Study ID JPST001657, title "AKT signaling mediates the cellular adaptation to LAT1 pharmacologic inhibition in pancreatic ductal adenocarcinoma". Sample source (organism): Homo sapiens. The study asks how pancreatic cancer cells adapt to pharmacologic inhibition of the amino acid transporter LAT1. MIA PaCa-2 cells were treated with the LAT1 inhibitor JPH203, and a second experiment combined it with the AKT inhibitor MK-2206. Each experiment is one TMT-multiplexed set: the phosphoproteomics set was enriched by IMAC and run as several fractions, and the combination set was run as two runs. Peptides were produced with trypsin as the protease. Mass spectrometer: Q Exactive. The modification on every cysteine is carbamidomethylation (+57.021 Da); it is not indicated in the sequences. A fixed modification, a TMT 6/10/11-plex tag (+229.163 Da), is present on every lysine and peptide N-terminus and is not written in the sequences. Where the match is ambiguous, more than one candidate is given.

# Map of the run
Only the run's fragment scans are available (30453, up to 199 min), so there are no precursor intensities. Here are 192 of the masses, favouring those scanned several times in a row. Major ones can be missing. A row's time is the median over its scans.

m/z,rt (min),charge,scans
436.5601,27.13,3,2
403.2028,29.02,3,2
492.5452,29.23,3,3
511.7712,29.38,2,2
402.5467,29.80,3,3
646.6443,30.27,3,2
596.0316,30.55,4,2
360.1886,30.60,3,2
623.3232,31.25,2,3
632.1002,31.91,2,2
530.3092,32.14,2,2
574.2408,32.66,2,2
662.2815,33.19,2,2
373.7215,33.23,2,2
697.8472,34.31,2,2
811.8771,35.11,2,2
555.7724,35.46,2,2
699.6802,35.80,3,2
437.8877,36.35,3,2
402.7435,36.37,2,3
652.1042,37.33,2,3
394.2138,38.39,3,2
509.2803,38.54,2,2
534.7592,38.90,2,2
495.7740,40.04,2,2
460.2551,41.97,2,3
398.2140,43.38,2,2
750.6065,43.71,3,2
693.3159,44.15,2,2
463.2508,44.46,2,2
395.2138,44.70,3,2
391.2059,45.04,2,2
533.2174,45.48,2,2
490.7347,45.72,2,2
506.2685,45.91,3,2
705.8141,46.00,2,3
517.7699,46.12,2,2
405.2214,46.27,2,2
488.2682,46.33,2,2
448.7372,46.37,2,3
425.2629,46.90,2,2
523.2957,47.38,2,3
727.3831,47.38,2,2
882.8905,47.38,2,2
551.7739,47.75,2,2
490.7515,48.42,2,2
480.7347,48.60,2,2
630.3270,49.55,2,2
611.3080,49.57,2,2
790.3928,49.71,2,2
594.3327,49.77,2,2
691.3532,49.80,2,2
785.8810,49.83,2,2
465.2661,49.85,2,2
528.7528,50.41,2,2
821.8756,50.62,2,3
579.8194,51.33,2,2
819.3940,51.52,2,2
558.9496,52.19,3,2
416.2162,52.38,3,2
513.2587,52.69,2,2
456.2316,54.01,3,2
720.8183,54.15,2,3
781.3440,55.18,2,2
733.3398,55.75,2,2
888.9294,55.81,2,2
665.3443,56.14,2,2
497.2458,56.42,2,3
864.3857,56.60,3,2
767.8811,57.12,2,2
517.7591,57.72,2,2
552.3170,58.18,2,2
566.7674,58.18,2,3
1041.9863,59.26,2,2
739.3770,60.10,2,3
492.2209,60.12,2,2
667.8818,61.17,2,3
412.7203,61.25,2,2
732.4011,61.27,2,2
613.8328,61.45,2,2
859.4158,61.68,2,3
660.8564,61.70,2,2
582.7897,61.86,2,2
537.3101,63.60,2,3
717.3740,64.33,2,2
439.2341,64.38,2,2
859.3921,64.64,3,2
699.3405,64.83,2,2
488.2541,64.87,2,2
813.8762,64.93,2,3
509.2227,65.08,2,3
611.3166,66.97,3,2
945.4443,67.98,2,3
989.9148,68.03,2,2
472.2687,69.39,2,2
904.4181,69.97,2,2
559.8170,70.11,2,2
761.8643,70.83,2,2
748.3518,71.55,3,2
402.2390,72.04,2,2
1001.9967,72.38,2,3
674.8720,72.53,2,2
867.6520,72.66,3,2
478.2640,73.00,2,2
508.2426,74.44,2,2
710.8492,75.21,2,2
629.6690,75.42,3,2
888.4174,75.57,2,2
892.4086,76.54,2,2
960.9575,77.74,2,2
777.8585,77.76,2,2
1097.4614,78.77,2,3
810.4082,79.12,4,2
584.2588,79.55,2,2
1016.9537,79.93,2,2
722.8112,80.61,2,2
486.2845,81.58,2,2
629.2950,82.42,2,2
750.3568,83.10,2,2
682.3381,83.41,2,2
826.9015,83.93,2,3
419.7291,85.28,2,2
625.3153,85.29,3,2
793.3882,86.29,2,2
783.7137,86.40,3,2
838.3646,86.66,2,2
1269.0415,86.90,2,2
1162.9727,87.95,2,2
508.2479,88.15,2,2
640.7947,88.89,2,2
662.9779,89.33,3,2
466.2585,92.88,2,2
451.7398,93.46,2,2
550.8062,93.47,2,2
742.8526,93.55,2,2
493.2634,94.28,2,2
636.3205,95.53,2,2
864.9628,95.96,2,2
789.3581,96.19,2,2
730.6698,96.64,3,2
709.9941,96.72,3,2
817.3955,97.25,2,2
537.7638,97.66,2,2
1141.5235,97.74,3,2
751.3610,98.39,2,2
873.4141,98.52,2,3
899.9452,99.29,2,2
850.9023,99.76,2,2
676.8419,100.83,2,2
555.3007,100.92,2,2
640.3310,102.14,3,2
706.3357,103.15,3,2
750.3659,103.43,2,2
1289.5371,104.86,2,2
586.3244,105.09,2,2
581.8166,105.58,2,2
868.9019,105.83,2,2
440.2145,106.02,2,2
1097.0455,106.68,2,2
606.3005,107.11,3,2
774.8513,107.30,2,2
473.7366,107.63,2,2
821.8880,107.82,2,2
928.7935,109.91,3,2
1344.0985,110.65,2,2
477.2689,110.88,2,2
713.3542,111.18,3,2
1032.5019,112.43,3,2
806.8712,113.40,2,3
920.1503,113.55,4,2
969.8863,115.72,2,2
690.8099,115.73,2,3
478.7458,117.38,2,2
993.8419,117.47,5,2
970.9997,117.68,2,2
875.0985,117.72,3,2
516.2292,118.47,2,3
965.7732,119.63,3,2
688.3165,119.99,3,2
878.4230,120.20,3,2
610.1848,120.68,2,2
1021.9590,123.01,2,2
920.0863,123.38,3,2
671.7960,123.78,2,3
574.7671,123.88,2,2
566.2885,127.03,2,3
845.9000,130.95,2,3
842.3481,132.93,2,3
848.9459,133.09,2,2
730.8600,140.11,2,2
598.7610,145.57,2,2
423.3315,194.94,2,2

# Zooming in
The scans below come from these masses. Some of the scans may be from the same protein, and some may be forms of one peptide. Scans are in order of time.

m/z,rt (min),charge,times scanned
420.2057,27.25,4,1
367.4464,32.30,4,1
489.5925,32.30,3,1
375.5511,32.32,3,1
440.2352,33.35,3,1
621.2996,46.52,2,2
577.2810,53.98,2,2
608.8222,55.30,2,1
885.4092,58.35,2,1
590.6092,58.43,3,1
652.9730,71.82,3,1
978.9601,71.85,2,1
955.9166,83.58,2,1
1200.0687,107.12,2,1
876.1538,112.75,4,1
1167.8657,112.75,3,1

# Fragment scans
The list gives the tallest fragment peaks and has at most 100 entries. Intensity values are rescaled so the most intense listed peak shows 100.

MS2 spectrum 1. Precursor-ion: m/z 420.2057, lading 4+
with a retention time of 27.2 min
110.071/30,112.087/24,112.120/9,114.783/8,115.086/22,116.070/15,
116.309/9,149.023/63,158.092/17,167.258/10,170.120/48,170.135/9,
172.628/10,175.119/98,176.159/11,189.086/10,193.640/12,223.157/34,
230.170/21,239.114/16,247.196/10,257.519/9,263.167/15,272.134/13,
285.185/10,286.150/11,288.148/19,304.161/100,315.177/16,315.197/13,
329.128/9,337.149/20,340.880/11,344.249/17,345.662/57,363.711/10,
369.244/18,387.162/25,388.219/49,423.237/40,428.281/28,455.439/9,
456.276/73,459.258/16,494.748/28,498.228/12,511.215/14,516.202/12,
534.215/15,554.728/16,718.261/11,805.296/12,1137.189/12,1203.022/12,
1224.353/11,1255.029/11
Annotation: 175.12 = y1+ +R | 304.16 = y2+ +E | 288.15 = y4++ +RD | 345.66 = y5++ +D | 511.22 = y8++ +SED | 554.73 = y9++ +S | 193.64 = b1++ +R | 494.75 = b7++ | 158.09 = y1-NH3+ | 286.15 = y2-H2O+ | 337.15 = y5-NH3++ | 456.28 = b2-NH3+ | 363.71 = b5-H2O++ | 387.16 = int DDR | 516.20 = int EDDR | 112.09 = imm(R-NH3) | 230.17 = whole tag
Top hit: RSPSSEDDRDER (near certain)
From: Katanin p80 WD40 repeat-containing subunit B1 (KATNB1, Q9BVA0)

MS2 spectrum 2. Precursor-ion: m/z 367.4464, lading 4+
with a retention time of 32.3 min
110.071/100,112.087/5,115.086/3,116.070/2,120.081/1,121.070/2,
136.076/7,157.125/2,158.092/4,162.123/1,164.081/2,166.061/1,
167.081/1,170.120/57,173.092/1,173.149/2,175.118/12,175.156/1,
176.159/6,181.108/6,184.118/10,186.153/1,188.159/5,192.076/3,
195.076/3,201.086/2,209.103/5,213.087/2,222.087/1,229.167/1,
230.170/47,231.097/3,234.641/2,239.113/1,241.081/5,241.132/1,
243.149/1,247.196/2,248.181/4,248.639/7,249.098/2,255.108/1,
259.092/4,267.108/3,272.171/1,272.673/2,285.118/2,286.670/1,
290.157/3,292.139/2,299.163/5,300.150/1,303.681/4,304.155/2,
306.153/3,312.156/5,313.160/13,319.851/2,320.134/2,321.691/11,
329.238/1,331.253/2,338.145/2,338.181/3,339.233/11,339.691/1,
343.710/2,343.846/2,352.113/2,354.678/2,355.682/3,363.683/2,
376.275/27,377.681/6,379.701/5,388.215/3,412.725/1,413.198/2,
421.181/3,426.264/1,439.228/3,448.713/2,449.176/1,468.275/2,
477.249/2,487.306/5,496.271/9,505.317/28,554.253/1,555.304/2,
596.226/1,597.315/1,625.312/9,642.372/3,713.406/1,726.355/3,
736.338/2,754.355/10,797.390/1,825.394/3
Annotation: 376.28 = y1+ +K | 505.32 = y2+ +E | 642.37 = y3+ +H | 321.69 = y3++ | 713.41 = y4+ +A | 184.12 = b1++ +H | 496.27 = b2+ +E | 248.64 = b2++ | 625.31 = b3+ +E | 313.16 = b3++ | 754.36 = b4+ +E | 377.68 = b4++ | 825.39 = b5+ +A | 413.20 = b5++ | 487.31 = y2-H2O+ | 412.73 = y5-H2O++ | 477.25 = y6-H2O++ | 304.16 = b3-H2O++ | 736.34 = b4-H2O+ | 339.23 = a1+ | 468.28 = a2+ | 597.32 = a3+ | 726.36 = a4+ | 173.09 = int EA-CO | 181.11 = int AH-CO | 201.09 = int EA | 209.10 = int AH | 231.10 = int EE-CO | 239.11 = int HE-CO | 241.08 = int EE-H2O | 249.10 = int HE-H2O | 259.09 = int EE | 267.11 = int HE | 320.13 = int EAH-H2O | 338.15 = int EAH | 110.07 = imm(H) | 230.17 = whole tag
Top hit: HEEEAHEK (near certain)
From: Citron Rho-interacting kinase (CIT, O14578)

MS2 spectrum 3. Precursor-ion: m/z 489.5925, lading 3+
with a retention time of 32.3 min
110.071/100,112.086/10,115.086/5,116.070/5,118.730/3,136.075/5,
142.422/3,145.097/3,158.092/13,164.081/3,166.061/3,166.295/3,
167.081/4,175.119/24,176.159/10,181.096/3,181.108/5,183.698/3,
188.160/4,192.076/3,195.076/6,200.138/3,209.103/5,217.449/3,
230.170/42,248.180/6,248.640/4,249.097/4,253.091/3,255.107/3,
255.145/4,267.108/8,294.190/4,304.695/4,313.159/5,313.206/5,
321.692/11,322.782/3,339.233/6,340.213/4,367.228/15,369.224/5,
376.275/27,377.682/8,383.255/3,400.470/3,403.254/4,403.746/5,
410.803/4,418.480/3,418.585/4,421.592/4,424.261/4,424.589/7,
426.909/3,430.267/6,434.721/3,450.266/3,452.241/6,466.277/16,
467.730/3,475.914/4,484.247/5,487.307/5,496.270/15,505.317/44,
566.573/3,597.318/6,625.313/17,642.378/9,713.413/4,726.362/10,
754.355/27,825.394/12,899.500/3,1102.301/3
Same neutral mass as scan 2, at another charge and at about the same time. Shared peaks include that scan's b4+, b4++, b5+, y1+, y2+, y3+, y3++ and y4+.
Annotation: 376.28 = y1+ +K | 505.32 = y2+ +E | 642.38 = y3+ +H | 321.69 = y3++ | 713.41 = y4+ +A | 367.23 = b1+ +H | 496.27 = b2+ +E | 248.64 = b2++ | 625.31 = b3+ +E | 313.16 = b3++ | 754.36 = b4+ +E | 377.68 = b4++ | 825.39 = b5+ +A | 487.31 = y2-H2O+ | 339.23 = a1+ | 597.32 = a3+ | 726.36 = a4+ | 181.11 = int AH-CO | 209.10 = int AH | 249.10 = int HE-H2O | 267.11 = int HE | 110.07 = imm(H) | 230.17 = whole tag
Top hit: HEEEAHEK (near certain)
From: Citron Rho-interacting kinase (CIT, O14578)

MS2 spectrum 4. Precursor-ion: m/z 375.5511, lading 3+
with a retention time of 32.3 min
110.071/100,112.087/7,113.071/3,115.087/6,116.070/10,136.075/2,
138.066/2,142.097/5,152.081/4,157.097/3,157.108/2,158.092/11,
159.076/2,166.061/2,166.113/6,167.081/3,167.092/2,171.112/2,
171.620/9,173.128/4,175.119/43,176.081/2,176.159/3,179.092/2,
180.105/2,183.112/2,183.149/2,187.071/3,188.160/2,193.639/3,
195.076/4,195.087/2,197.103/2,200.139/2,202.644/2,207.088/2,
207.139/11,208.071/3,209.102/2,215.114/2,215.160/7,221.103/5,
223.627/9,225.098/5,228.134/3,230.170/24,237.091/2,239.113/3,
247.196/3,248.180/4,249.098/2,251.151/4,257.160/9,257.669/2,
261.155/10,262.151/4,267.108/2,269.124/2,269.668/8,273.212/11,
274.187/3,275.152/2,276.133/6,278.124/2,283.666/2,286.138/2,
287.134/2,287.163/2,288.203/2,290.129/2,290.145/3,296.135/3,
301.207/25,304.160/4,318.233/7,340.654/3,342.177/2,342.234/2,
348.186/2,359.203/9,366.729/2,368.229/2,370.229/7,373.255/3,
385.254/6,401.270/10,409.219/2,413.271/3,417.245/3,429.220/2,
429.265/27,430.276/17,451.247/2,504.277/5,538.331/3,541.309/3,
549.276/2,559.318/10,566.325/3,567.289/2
Annotation: 175.12 = y1+ +R | 274.19 = y2+ +V | 373.26 = y3+ +V | 430.28 = y4+ +G | 559.32 = y5+ +E | 301.21 = b1+ +A | 429.27 = b2+ +Q | 566.33 = b3+ +H | 283.67 = b3++ | 348.19 = b4++ +E | 157.11 = y1-H2O+ | 158.09 = y1-NH3+ | 257.16 = y2-NH3+ | 541.31 = y5-H2O+ | 275.15 = b3-NH3++ | 273.21 = a1+ | 401.27 = a2+ | 538.33 = a3+ | 157.10 = int GV | 159.08 = int EG-CO | 187.07 = int EG | 239.11 = int HE-CO | 249.10 = int HE-H2O | 267.11 = int HE | 286.14 = int EGV | 110.07 = imm(H) | 112.09 = imm(R-NH3) | 230.17 = whole tag
Top hit: AQHEGVVR (near certain)
From: Nuclear receptor corepressor 1 (NCOR1, O75376)

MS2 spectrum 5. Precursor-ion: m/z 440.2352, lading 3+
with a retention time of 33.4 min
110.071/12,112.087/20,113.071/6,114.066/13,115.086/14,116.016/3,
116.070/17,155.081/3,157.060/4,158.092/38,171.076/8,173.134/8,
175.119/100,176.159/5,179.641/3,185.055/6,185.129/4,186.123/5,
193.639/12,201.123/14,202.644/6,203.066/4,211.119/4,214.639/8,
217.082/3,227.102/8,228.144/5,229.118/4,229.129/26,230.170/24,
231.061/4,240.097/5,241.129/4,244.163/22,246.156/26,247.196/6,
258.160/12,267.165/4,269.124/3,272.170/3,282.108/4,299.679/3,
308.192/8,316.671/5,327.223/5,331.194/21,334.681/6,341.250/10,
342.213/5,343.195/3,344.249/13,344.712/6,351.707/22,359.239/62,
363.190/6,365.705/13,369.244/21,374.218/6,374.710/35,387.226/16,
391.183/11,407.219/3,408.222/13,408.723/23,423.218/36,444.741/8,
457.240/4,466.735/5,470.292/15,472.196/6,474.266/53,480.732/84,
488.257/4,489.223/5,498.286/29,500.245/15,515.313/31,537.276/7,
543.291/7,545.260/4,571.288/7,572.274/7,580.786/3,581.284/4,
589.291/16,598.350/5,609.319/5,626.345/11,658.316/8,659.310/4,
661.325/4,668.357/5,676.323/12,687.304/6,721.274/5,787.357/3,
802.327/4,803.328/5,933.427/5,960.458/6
Annotation: 175.12 = y1+ +R | 246.16 = y2+ +A | 359.24 = y3+ +I | 474.27 = y4+ +D | 589.29 = y5+ +N(deam) | 676.32 = y6+ +S | 933.43 = y8+ +EQ | 193.64 = b1++ +R | 515.31 = b2+ +E | 258.16 = b2++ | 365.71 = b4++ +QS | 423.22 = b5++ +N(deam) | 960.46 = b6+ +D | 480.73 = b6++ | 537.28 = b7++ +I | 158.09 = y1-NH3+ | 228.14 = y2-H2O+ | 229.13 = y2-NH3+ | 342.21 = y3-NH3+ | 457.24 = y4-NH3+ | 571.29 = y5-H2O+ | 658.32 = y6-H2O+ | 787.36 = y7-NH3+ | 498.29 = b2-NH3+ | 626.35 = b3-NH3+ | 185.06 = int SN(deam)-H2O | 185.13 = int IA | 201.12 = int DI-CO | 203.07 = int SN(deam) | 229.12 = int DI | 231.06 = int N(deam)D | 112.09 = imm(R-NH3) | 230.17 = whole tag
Top hit: REQSN(deam)DIAR (near certain)
From: Chromobox protein homolog 5 (CBX5, P45973)

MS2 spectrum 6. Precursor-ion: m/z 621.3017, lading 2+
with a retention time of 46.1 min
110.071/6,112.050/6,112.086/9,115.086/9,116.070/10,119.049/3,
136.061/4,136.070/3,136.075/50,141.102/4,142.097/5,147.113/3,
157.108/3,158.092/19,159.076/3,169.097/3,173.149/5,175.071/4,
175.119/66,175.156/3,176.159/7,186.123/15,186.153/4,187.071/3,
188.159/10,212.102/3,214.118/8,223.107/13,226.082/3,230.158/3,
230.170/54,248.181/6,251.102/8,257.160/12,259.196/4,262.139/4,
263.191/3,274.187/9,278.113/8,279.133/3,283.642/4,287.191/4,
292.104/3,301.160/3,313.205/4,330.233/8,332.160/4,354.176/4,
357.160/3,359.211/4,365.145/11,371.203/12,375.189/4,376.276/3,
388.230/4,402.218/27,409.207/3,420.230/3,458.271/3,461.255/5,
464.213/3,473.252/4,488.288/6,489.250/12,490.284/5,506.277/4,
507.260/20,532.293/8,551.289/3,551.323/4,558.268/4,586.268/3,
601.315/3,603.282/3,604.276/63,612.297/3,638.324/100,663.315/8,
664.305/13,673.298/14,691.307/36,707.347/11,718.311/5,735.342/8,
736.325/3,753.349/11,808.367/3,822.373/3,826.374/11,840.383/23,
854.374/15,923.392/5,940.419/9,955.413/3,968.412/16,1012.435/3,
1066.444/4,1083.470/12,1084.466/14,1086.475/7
Annotation: 175.12 = y1+ +R | 274.19 = y2+ +V | 388.23 = y3+ +N | 551.29 = y4+ +Y | 638.32 = y5+ +S | 753.35 = y6+ +N(deam) | 840.38 = y7+ +S | 955.41 = y8+ +D | 287.19 = b1+ +G | 402.22 = b2+ +D | 489.25 = b3+ +S | 604.28 = b4+ +N(deam) | 691.31 = b5+ +S | 854.37 = b6+ +Y | 968.41 = b7+ +N | 157.11 = y1-H2O+ | 158.09 = y1-NH3+ | 257.16 = y2-NH3+ | 371.20 = y3-NH3+ | 735.34 = y6-H2O+ | 736.33 = y6-NH3+ | 822.37 = y7-H2O+ | 586.27 = b4-H2O+ | 673.30 = b5-H2O+ | 259.20 = a1+ | 461.26 = a3+ | 663.32 = a5+ | 826.37 = a6+ | 940.42 = a7+ | 612.30 = prec-H2O++ | 186.12 = int NV-CO | 214.12 = int NV | 223.11 = int SY-CO | 251.10 = int SY | 278.11 = int YN | 365.15 = int SYN | 464.21 = int SYNV | 112.09 = imm(R-NH3) | 136.08 = imm(Y) | 230.17 = whole tag
Top hit: GDSN(deam)SYNVR (near certain)
From: Ephrin type-A receptor 2 (EPHA2, P29317)

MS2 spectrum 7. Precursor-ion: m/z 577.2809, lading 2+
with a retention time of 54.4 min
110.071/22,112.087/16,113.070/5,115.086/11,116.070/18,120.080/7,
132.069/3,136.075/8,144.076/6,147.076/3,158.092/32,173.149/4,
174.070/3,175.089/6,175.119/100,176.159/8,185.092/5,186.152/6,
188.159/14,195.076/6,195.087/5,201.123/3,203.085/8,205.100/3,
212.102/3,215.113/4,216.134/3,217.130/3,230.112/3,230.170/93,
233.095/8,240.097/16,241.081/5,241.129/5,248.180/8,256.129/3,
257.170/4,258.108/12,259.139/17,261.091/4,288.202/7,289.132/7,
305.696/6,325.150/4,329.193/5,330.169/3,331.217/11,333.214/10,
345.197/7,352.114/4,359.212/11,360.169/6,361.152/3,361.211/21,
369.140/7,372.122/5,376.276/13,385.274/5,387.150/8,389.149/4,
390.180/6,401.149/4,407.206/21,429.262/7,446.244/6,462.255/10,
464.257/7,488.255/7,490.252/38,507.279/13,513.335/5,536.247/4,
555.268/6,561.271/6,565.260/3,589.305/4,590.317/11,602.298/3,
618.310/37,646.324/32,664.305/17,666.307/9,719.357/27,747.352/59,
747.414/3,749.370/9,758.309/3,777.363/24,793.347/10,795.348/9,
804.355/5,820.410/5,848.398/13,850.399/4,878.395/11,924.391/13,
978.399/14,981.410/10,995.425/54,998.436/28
Annotation: 175.12 = y1+ +R | 407.21 = y3+ +MT | 536.25 = y4+ +E | 664.31 = y5+ +Q | 793.35 = y6+ +E | 361.21 = b1+ +M | 490.25 = b2+ +E | 618.31 = b3+ +Q | 747.35 = b4+ +E | 878.40 = b5+ +M | 158.09 = y1-NH3+ | 259.14 = y2-NH3+ | 390.18 = y3-NH3+ | 333.21 = a1+ | 462.26 = a2+ | 590.32 = a3+ | 719.36 = a4+ | 850.40 = a5+ | 369.14 = int EQE-H2O | 387.15 = int EQE | 389.15 = int QEM | 112.09 = imm(R-NH3) | 230.17 = whole tag
Top hit: MEQEMTR (near certain)
From: Citron Rho-interacting kinase (CIT, O14578)

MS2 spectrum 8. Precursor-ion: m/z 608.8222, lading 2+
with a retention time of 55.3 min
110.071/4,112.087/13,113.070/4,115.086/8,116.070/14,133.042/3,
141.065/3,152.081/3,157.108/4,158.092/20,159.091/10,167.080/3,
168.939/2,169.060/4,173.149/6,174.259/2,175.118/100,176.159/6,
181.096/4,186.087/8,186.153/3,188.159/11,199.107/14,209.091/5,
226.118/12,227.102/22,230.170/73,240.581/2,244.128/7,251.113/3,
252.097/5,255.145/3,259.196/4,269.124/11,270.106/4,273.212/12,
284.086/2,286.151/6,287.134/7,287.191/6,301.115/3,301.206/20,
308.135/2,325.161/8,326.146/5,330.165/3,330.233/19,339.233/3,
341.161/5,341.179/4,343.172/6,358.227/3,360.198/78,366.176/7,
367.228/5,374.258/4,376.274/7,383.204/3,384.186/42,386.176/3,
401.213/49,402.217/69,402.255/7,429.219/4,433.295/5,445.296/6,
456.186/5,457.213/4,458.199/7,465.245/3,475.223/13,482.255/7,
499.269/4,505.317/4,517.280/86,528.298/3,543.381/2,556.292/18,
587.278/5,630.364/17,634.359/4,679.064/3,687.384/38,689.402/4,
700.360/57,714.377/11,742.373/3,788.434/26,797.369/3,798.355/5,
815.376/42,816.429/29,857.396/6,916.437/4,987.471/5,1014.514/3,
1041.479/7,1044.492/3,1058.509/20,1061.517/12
Annotation: 175.12 = y1+ +R | 401.21 = y3+ +PE | 587.28 = y5+ +GE | 700.36 = y6+ +L | 916.44 = y8+ +TD | 301.21 = b1+ +A | 402.26 = b2+ +T | 517.28 = b3+ +D | 630.36 = b4+ +L | 687.38 = b5+ +G | 816.43 = b6+ +E | 157.11 = y1-H2O+ | 158.09 = y1-NH3+ | 286.15 = y2-H2O+ | 287.13 = y2-NH3+ | 383.20 = y3-H2O+ | 384.19 = y3-NH3+ | 797.37 = y7-H2O+ | 798.36 = y7-NH3+ | 499.27 = b3-H2O+ | 273.21 = a1+ | 374.26 = a2+ | 788.43 = a6+ | 199.11 = int EP-CO | 209.09 = int EP-H2O | 227.10 = int EP | 330.17 = int TDL | 112.09 = imm(R-NH3) | 230.17 = whole tag
Top hit: ATDLGEPER (near certain)
From: TSC22 domain family protein 1 (TSC22D1, Q15714)

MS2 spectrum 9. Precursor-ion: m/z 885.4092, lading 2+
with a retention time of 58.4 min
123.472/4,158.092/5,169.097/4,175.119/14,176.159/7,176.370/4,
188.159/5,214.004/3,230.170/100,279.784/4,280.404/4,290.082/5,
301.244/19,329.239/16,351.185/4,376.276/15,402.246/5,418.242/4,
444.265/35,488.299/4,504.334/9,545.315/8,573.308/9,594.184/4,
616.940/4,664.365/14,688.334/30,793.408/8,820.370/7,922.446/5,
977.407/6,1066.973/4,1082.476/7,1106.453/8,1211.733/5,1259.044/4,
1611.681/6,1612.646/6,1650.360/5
Annotation: 376.28 = y1+ +K | 504.33 = y2+ +Q | 664.37 = y3+ +C | 793.41 = y4+ +E | 922.45 = y5+ +E | 1082.48 = y6+ +C | 329.24 = b1+ +V | 444.27 = b2+ +D | 573.31 = b3+ +E | 688.33 = b4+ +D | 977.41 = b6+ +CE | 1106.45 = b7+ +E | 301.24 = a1+ | 545.32 = a3+ | 290.08 = int CE | 230.17 = whole tag
Top hit: VDEDCEECQK (near certain)
From: Up-regulator of cell proliferation (URGCP, Q8TCY9)

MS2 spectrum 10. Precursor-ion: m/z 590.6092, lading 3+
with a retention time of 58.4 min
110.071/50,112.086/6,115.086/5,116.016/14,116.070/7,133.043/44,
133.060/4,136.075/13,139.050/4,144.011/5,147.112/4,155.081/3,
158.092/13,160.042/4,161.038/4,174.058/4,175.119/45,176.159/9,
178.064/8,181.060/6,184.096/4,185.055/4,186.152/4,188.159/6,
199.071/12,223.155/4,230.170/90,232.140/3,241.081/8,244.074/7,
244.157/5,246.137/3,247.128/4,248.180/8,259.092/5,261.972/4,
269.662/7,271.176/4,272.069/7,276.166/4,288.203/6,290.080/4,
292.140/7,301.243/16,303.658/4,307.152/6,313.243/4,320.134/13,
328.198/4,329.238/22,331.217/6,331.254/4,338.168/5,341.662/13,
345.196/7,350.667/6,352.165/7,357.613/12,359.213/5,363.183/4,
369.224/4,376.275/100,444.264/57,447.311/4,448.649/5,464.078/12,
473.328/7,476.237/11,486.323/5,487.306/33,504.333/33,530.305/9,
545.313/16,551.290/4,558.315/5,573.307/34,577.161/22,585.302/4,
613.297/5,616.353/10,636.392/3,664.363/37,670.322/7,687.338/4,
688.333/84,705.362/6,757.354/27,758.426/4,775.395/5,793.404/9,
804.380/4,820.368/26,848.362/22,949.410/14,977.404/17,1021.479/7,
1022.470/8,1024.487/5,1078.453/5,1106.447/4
Same neutral mass as scan 9, at another charge and at about the same time. The peaks in common include that scan's b3+, b4+, b6+, b7+, y1+, y2+, y3+ and y4+.
Annotation: 376.28 = y1+ +K | 504.33 = y2+ +Q | 664.36 = y3+ +C | 793.40 = y4+ +E | 329.24 = b1+ +V | 444.26 = b2+ +D | 573.31 = b3+ +E | 688.33 = b4+ +D | 848.36 = b5+ +C | 977.40 = b6+ +E | 1106.45 = b7+ +E | 486.32 = y2-H2O+ | 487.31 = y2-NH3+ | 244.16 = y2-NH3++ | 775.40 = y4-H2O+ | 670.32 = b4-H2O+ | 301.24 = a1+ | 545.31 = a3+ | 820.37 = a5+ | 949.41 = a6+ | 1078.45 = a7+ | 133.04 = imm(C(cam)) | 230.17 = whole tag
Top hit: VDEDCEECQK (near certain)
From: Up-regulator of cell proliferation (URGCP, Q8TCY9)

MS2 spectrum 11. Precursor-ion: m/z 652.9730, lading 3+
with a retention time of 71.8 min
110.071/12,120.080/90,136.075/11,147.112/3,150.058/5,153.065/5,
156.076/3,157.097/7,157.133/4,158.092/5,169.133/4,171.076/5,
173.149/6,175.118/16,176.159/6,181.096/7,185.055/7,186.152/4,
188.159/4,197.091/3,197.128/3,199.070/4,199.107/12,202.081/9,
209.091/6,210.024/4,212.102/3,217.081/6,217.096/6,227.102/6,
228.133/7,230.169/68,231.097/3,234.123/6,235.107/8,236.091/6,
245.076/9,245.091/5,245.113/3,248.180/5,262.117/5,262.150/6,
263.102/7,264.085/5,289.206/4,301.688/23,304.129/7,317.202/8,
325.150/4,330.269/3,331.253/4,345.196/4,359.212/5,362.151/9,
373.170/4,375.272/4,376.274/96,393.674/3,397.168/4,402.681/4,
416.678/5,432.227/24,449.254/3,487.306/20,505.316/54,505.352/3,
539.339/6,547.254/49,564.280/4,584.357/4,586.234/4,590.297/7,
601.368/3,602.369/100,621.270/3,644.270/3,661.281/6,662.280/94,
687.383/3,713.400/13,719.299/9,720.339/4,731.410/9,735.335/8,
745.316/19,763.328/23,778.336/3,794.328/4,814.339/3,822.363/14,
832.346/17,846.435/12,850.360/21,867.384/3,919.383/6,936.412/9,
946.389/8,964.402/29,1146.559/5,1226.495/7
Annotation: 376.27 = y1+ +K | 505.32 = y2+ +E | 602.37 = y3+ +P | 301.69 = y3++ | 731.41 = y4+ +E | 846.44 = y5+ +D | 317.20 = b1+ +S | 432.23 = b2+ +D | 547.25 = b3+ +D | 662.28 = b4+ +D | 763.33 = b5+ +T | 850.36 = b6+ +S | 964.40 = b7+ +N | 1226.50 = b9+ +FD | 487.31 = y2-H2O+ | 584.36 = y3-H2O+ | 713.40 = y4-H2O+ | 644.27 = b4-H2O+ | 745.32 = b5-H2O+ | 832.35 = b6-H2O+ | 946.39 = b7-H2O+ | 289.21 = a1+ | 735.34 = a5+ | 822.36 = a6+ | 936.41 = a7+ | 199.07 = int DT-H2O | 199.11 = int EP-CO | 202.08 = int SN | 209.09 = int EP-H2O | 217.08 = int DT | 227.10 = int EP | 234.12 = int NF-CO | 235.11 = int FD-CO | 245.08 = int DE | 262.12 = int NF | 263.10 = int FD | 120.08 = imm(F) | 230.17 = whole tag
Top hit: SDDDTSNFDEPEK (near certain)
From: Citron Rho-interacting kinase (CIT, O14578)

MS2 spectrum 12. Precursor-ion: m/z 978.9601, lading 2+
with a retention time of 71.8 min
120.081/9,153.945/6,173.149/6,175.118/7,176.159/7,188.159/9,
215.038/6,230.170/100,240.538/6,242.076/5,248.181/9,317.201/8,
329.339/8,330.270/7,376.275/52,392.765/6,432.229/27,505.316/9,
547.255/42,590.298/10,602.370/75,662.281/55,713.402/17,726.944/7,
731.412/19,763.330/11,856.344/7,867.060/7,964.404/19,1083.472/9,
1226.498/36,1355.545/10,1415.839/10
Same neutral mass as scan 11, in a different charge state and at about the same time. Recurring here: scan 11's b4+, b5+, b7+, b9+, y1+, y2+, y3+ and y4+.
Annotation: 376.28 = y1+ +K | 505.32 = y2+ +E | 602.37 = y3+ +P | 731.41 = y4+ +E | 317.20 = b1+ +S | 432.23 = b2+ +D | 547.26 = b3+ +D | 662.28 = b4+ +D | 763.33 = b5+ +T | 964.40 = b7+ +SN | 1226.50 = b9+ +FD | 1355.55 = b10+ +E | 713.40 = y4-H2O+ | 120.08 = imm(F) | 230.17 = whole tag
Top hit: SDDDTSNFDEPEK (near certain)
From: Citron Rho-interacting kinase (CIT, O14578)

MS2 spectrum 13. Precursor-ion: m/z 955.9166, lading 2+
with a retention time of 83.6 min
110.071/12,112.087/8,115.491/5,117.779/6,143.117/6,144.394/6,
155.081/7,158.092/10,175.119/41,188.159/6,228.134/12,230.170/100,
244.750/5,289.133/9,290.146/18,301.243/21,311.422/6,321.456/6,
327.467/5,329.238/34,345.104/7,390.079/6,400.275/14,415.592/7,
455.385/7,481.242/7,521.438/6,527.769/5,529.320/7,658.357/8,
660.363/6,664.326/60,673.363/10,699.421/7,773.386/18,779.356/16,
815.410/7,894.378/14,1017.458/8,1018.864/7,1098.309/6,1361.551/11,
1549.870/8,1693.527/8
Annotation: 175.12 = y1+ +R | 664.33 = y6+ | 779.36 = y7+ +D | 894.38 = y8+ +D | 329.24 = b1+ +V | 400.28 = b2+ +A | 529.32 = b3+ +E | 658.36 = b4+ +E | 773.39 = b5+ +D | 1017.46 = b7+ +ED | 1361.55 = b11+ | 158.09 = y1-NH3+ | 289.13 = y2-NH3+ | 301.24 = a1+ | 228.13 = int GGI | 345.10 = int DDGG | 112.09 = imm(R-NH3) | 230.17 = whole tag
Top hit: VAEEDEDDDGGIMMR (near certain)
From: Sodium/hydrogen exchanger 1 (SLC9A1, P19634)

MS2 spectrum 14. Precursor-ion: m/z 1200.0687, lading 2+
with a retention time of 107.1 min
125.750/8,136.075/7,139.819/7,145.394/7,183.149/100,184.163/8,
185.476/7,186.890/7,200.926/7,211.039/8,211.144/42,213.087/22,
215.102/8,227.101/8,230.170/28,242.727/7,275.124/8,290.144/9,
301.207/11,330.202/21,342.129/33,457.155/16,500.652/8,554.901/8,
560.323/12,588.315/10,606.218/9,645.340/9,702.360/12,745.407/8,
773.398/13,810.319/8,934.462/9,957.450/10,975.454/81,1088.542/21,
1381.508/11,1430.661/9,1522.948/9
Annotation: 330.20 = y3+ +PIT | 301.21 = b1+ +A | 588.32 = b4+ +TGE | 645.34 = b5+ +G | 702.36 = b6+ +G | 773.40 = b7+ +A | 975.45 = b9+ +SD | 1088.54 = b10+ +L | 957.45 = b9-H2O+ | 560.32 = a4+ | 745.41 = a7+ | 342.13 = int PED | 457.16 = int EDPD | 230.17 = whole tag
Top hit: ATGEGGASDLPEDPDEDAIPIT (very likely)
From: E3 ubiquitin-protein ligase RNF113A (RNF113A, O15541)

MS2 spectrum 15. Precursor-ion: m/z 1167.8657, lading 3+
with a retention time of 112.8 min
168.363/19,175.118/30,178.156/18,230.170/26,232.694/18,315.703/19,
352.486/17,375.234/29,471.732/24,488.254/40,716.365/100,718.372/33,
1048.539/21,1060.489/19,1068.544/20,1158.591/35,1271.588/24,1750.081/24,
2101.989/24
Annotation: 175.12 = y1+ +R | 375.23 = y3+ +SL | 718.37 = y6+ +VED | 488.25 = b2+ +EE | 716.37 = b4+ +VE | 1271.59 = b9+ | 230.17 = whole tag
Top hit: EEVEPEEAEEGISEQPCPADTEVVEDSLR (very likely)
From: Thioredoxin-related transmembrane protein 4 (TMX4, Q9H1E5)

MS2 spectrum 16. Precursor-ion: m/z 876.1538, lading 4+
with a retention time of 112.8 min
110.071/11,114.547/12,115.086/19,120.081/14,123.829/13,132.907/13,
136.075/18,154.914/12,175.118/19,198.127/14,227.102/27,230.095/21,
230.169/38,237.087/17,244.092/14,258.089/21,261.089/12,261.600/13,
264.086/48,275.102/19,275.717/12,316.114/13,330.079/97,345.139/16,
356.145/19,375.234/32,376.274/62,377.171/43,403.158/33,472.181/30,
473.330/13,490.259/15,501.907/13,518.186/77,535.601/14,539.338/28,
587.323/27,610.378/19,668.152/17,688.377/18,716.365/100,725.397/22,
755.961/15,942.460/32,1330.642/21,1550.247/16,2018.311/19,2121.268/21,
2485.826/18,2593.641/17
The same neutral mass as scan 15, in a different charge state and at about the same time. Shared peaks include that scan's b4+, y1+ and y3+.
Annotation: 175.12 = y1+ +R | 375.23 = y3+ +SL | 490.26 = y4+ +D | 1330.64 = y12+ | 587.32 = b3+ +EEV | 716.37 = b4+ +E | 942.46 = b6+ +PE | 230.17 = whole tag
Top hit: EEVEPEEAEEGISEQPCPADTEVVEDSLR (very likely)
From: Thioredoxin-related transmembrane protein 4 (TMX4, Q9H1E5)

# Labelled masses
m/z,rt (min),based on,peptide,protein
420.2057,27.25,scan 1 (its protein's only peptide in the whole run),RSPSSEDDRDER,KATNB1 (rests on one peptide)
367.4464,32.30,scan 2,HEEEAHEK,CIT
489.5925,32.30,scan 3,HEEEAHEK,CIT
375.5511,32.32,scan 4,AQHEGVVR,NCOR1
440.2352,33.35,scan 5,REQSN(deam)DIAR,CBX5
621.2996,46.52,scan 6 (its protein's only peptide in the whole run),GDSN(deam)SYNVR,EPHA2 (rests on one peptide)
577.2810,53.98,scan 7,MEQEMTR,CIT
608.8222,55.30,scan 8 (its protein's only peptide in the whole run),ATDLGEPER,TSC22D1 (rests on one peptide)
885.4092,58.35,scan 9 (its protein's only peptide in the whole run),VDEDCEECQK,URGCP (rests on one peptide)
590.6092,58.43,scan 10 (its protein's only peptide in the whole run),VDEDCEECQK,URGCP (rests on one peptide)
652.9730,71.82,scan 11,SDDDTSNFDEPEK,CIT
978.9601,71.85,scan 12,SDDDTSNFDEPEK,CIT
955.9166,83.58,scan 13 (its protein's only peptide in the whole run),VAEEDEDDDGGIMMR,SLC9A1 (rests on one peptide)
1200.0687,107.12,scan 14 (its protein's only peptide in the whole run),ATGEGGASDLPEDPDEDAIPIT,RNF113A (rests on one peptide)
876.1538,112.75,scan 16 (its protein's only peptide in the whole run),EEVEPEEAEEGISEQPCPADTEVVEDSLR,TMX4 (rests on one peptide)
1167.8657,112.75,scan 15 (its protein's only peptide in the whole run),EEVEPEEAEEGISEQPCPADTEVVEDSLR,TMX4 (rests on one peptide)

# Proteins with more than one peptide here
- Scans 2, 3, 7, 11 and 12: 3 peptides of Citron Rho-interacting kinase (CIT, O14578). These scans cover residues 381-393, 468-474 and 749-756 of its 2027 residues.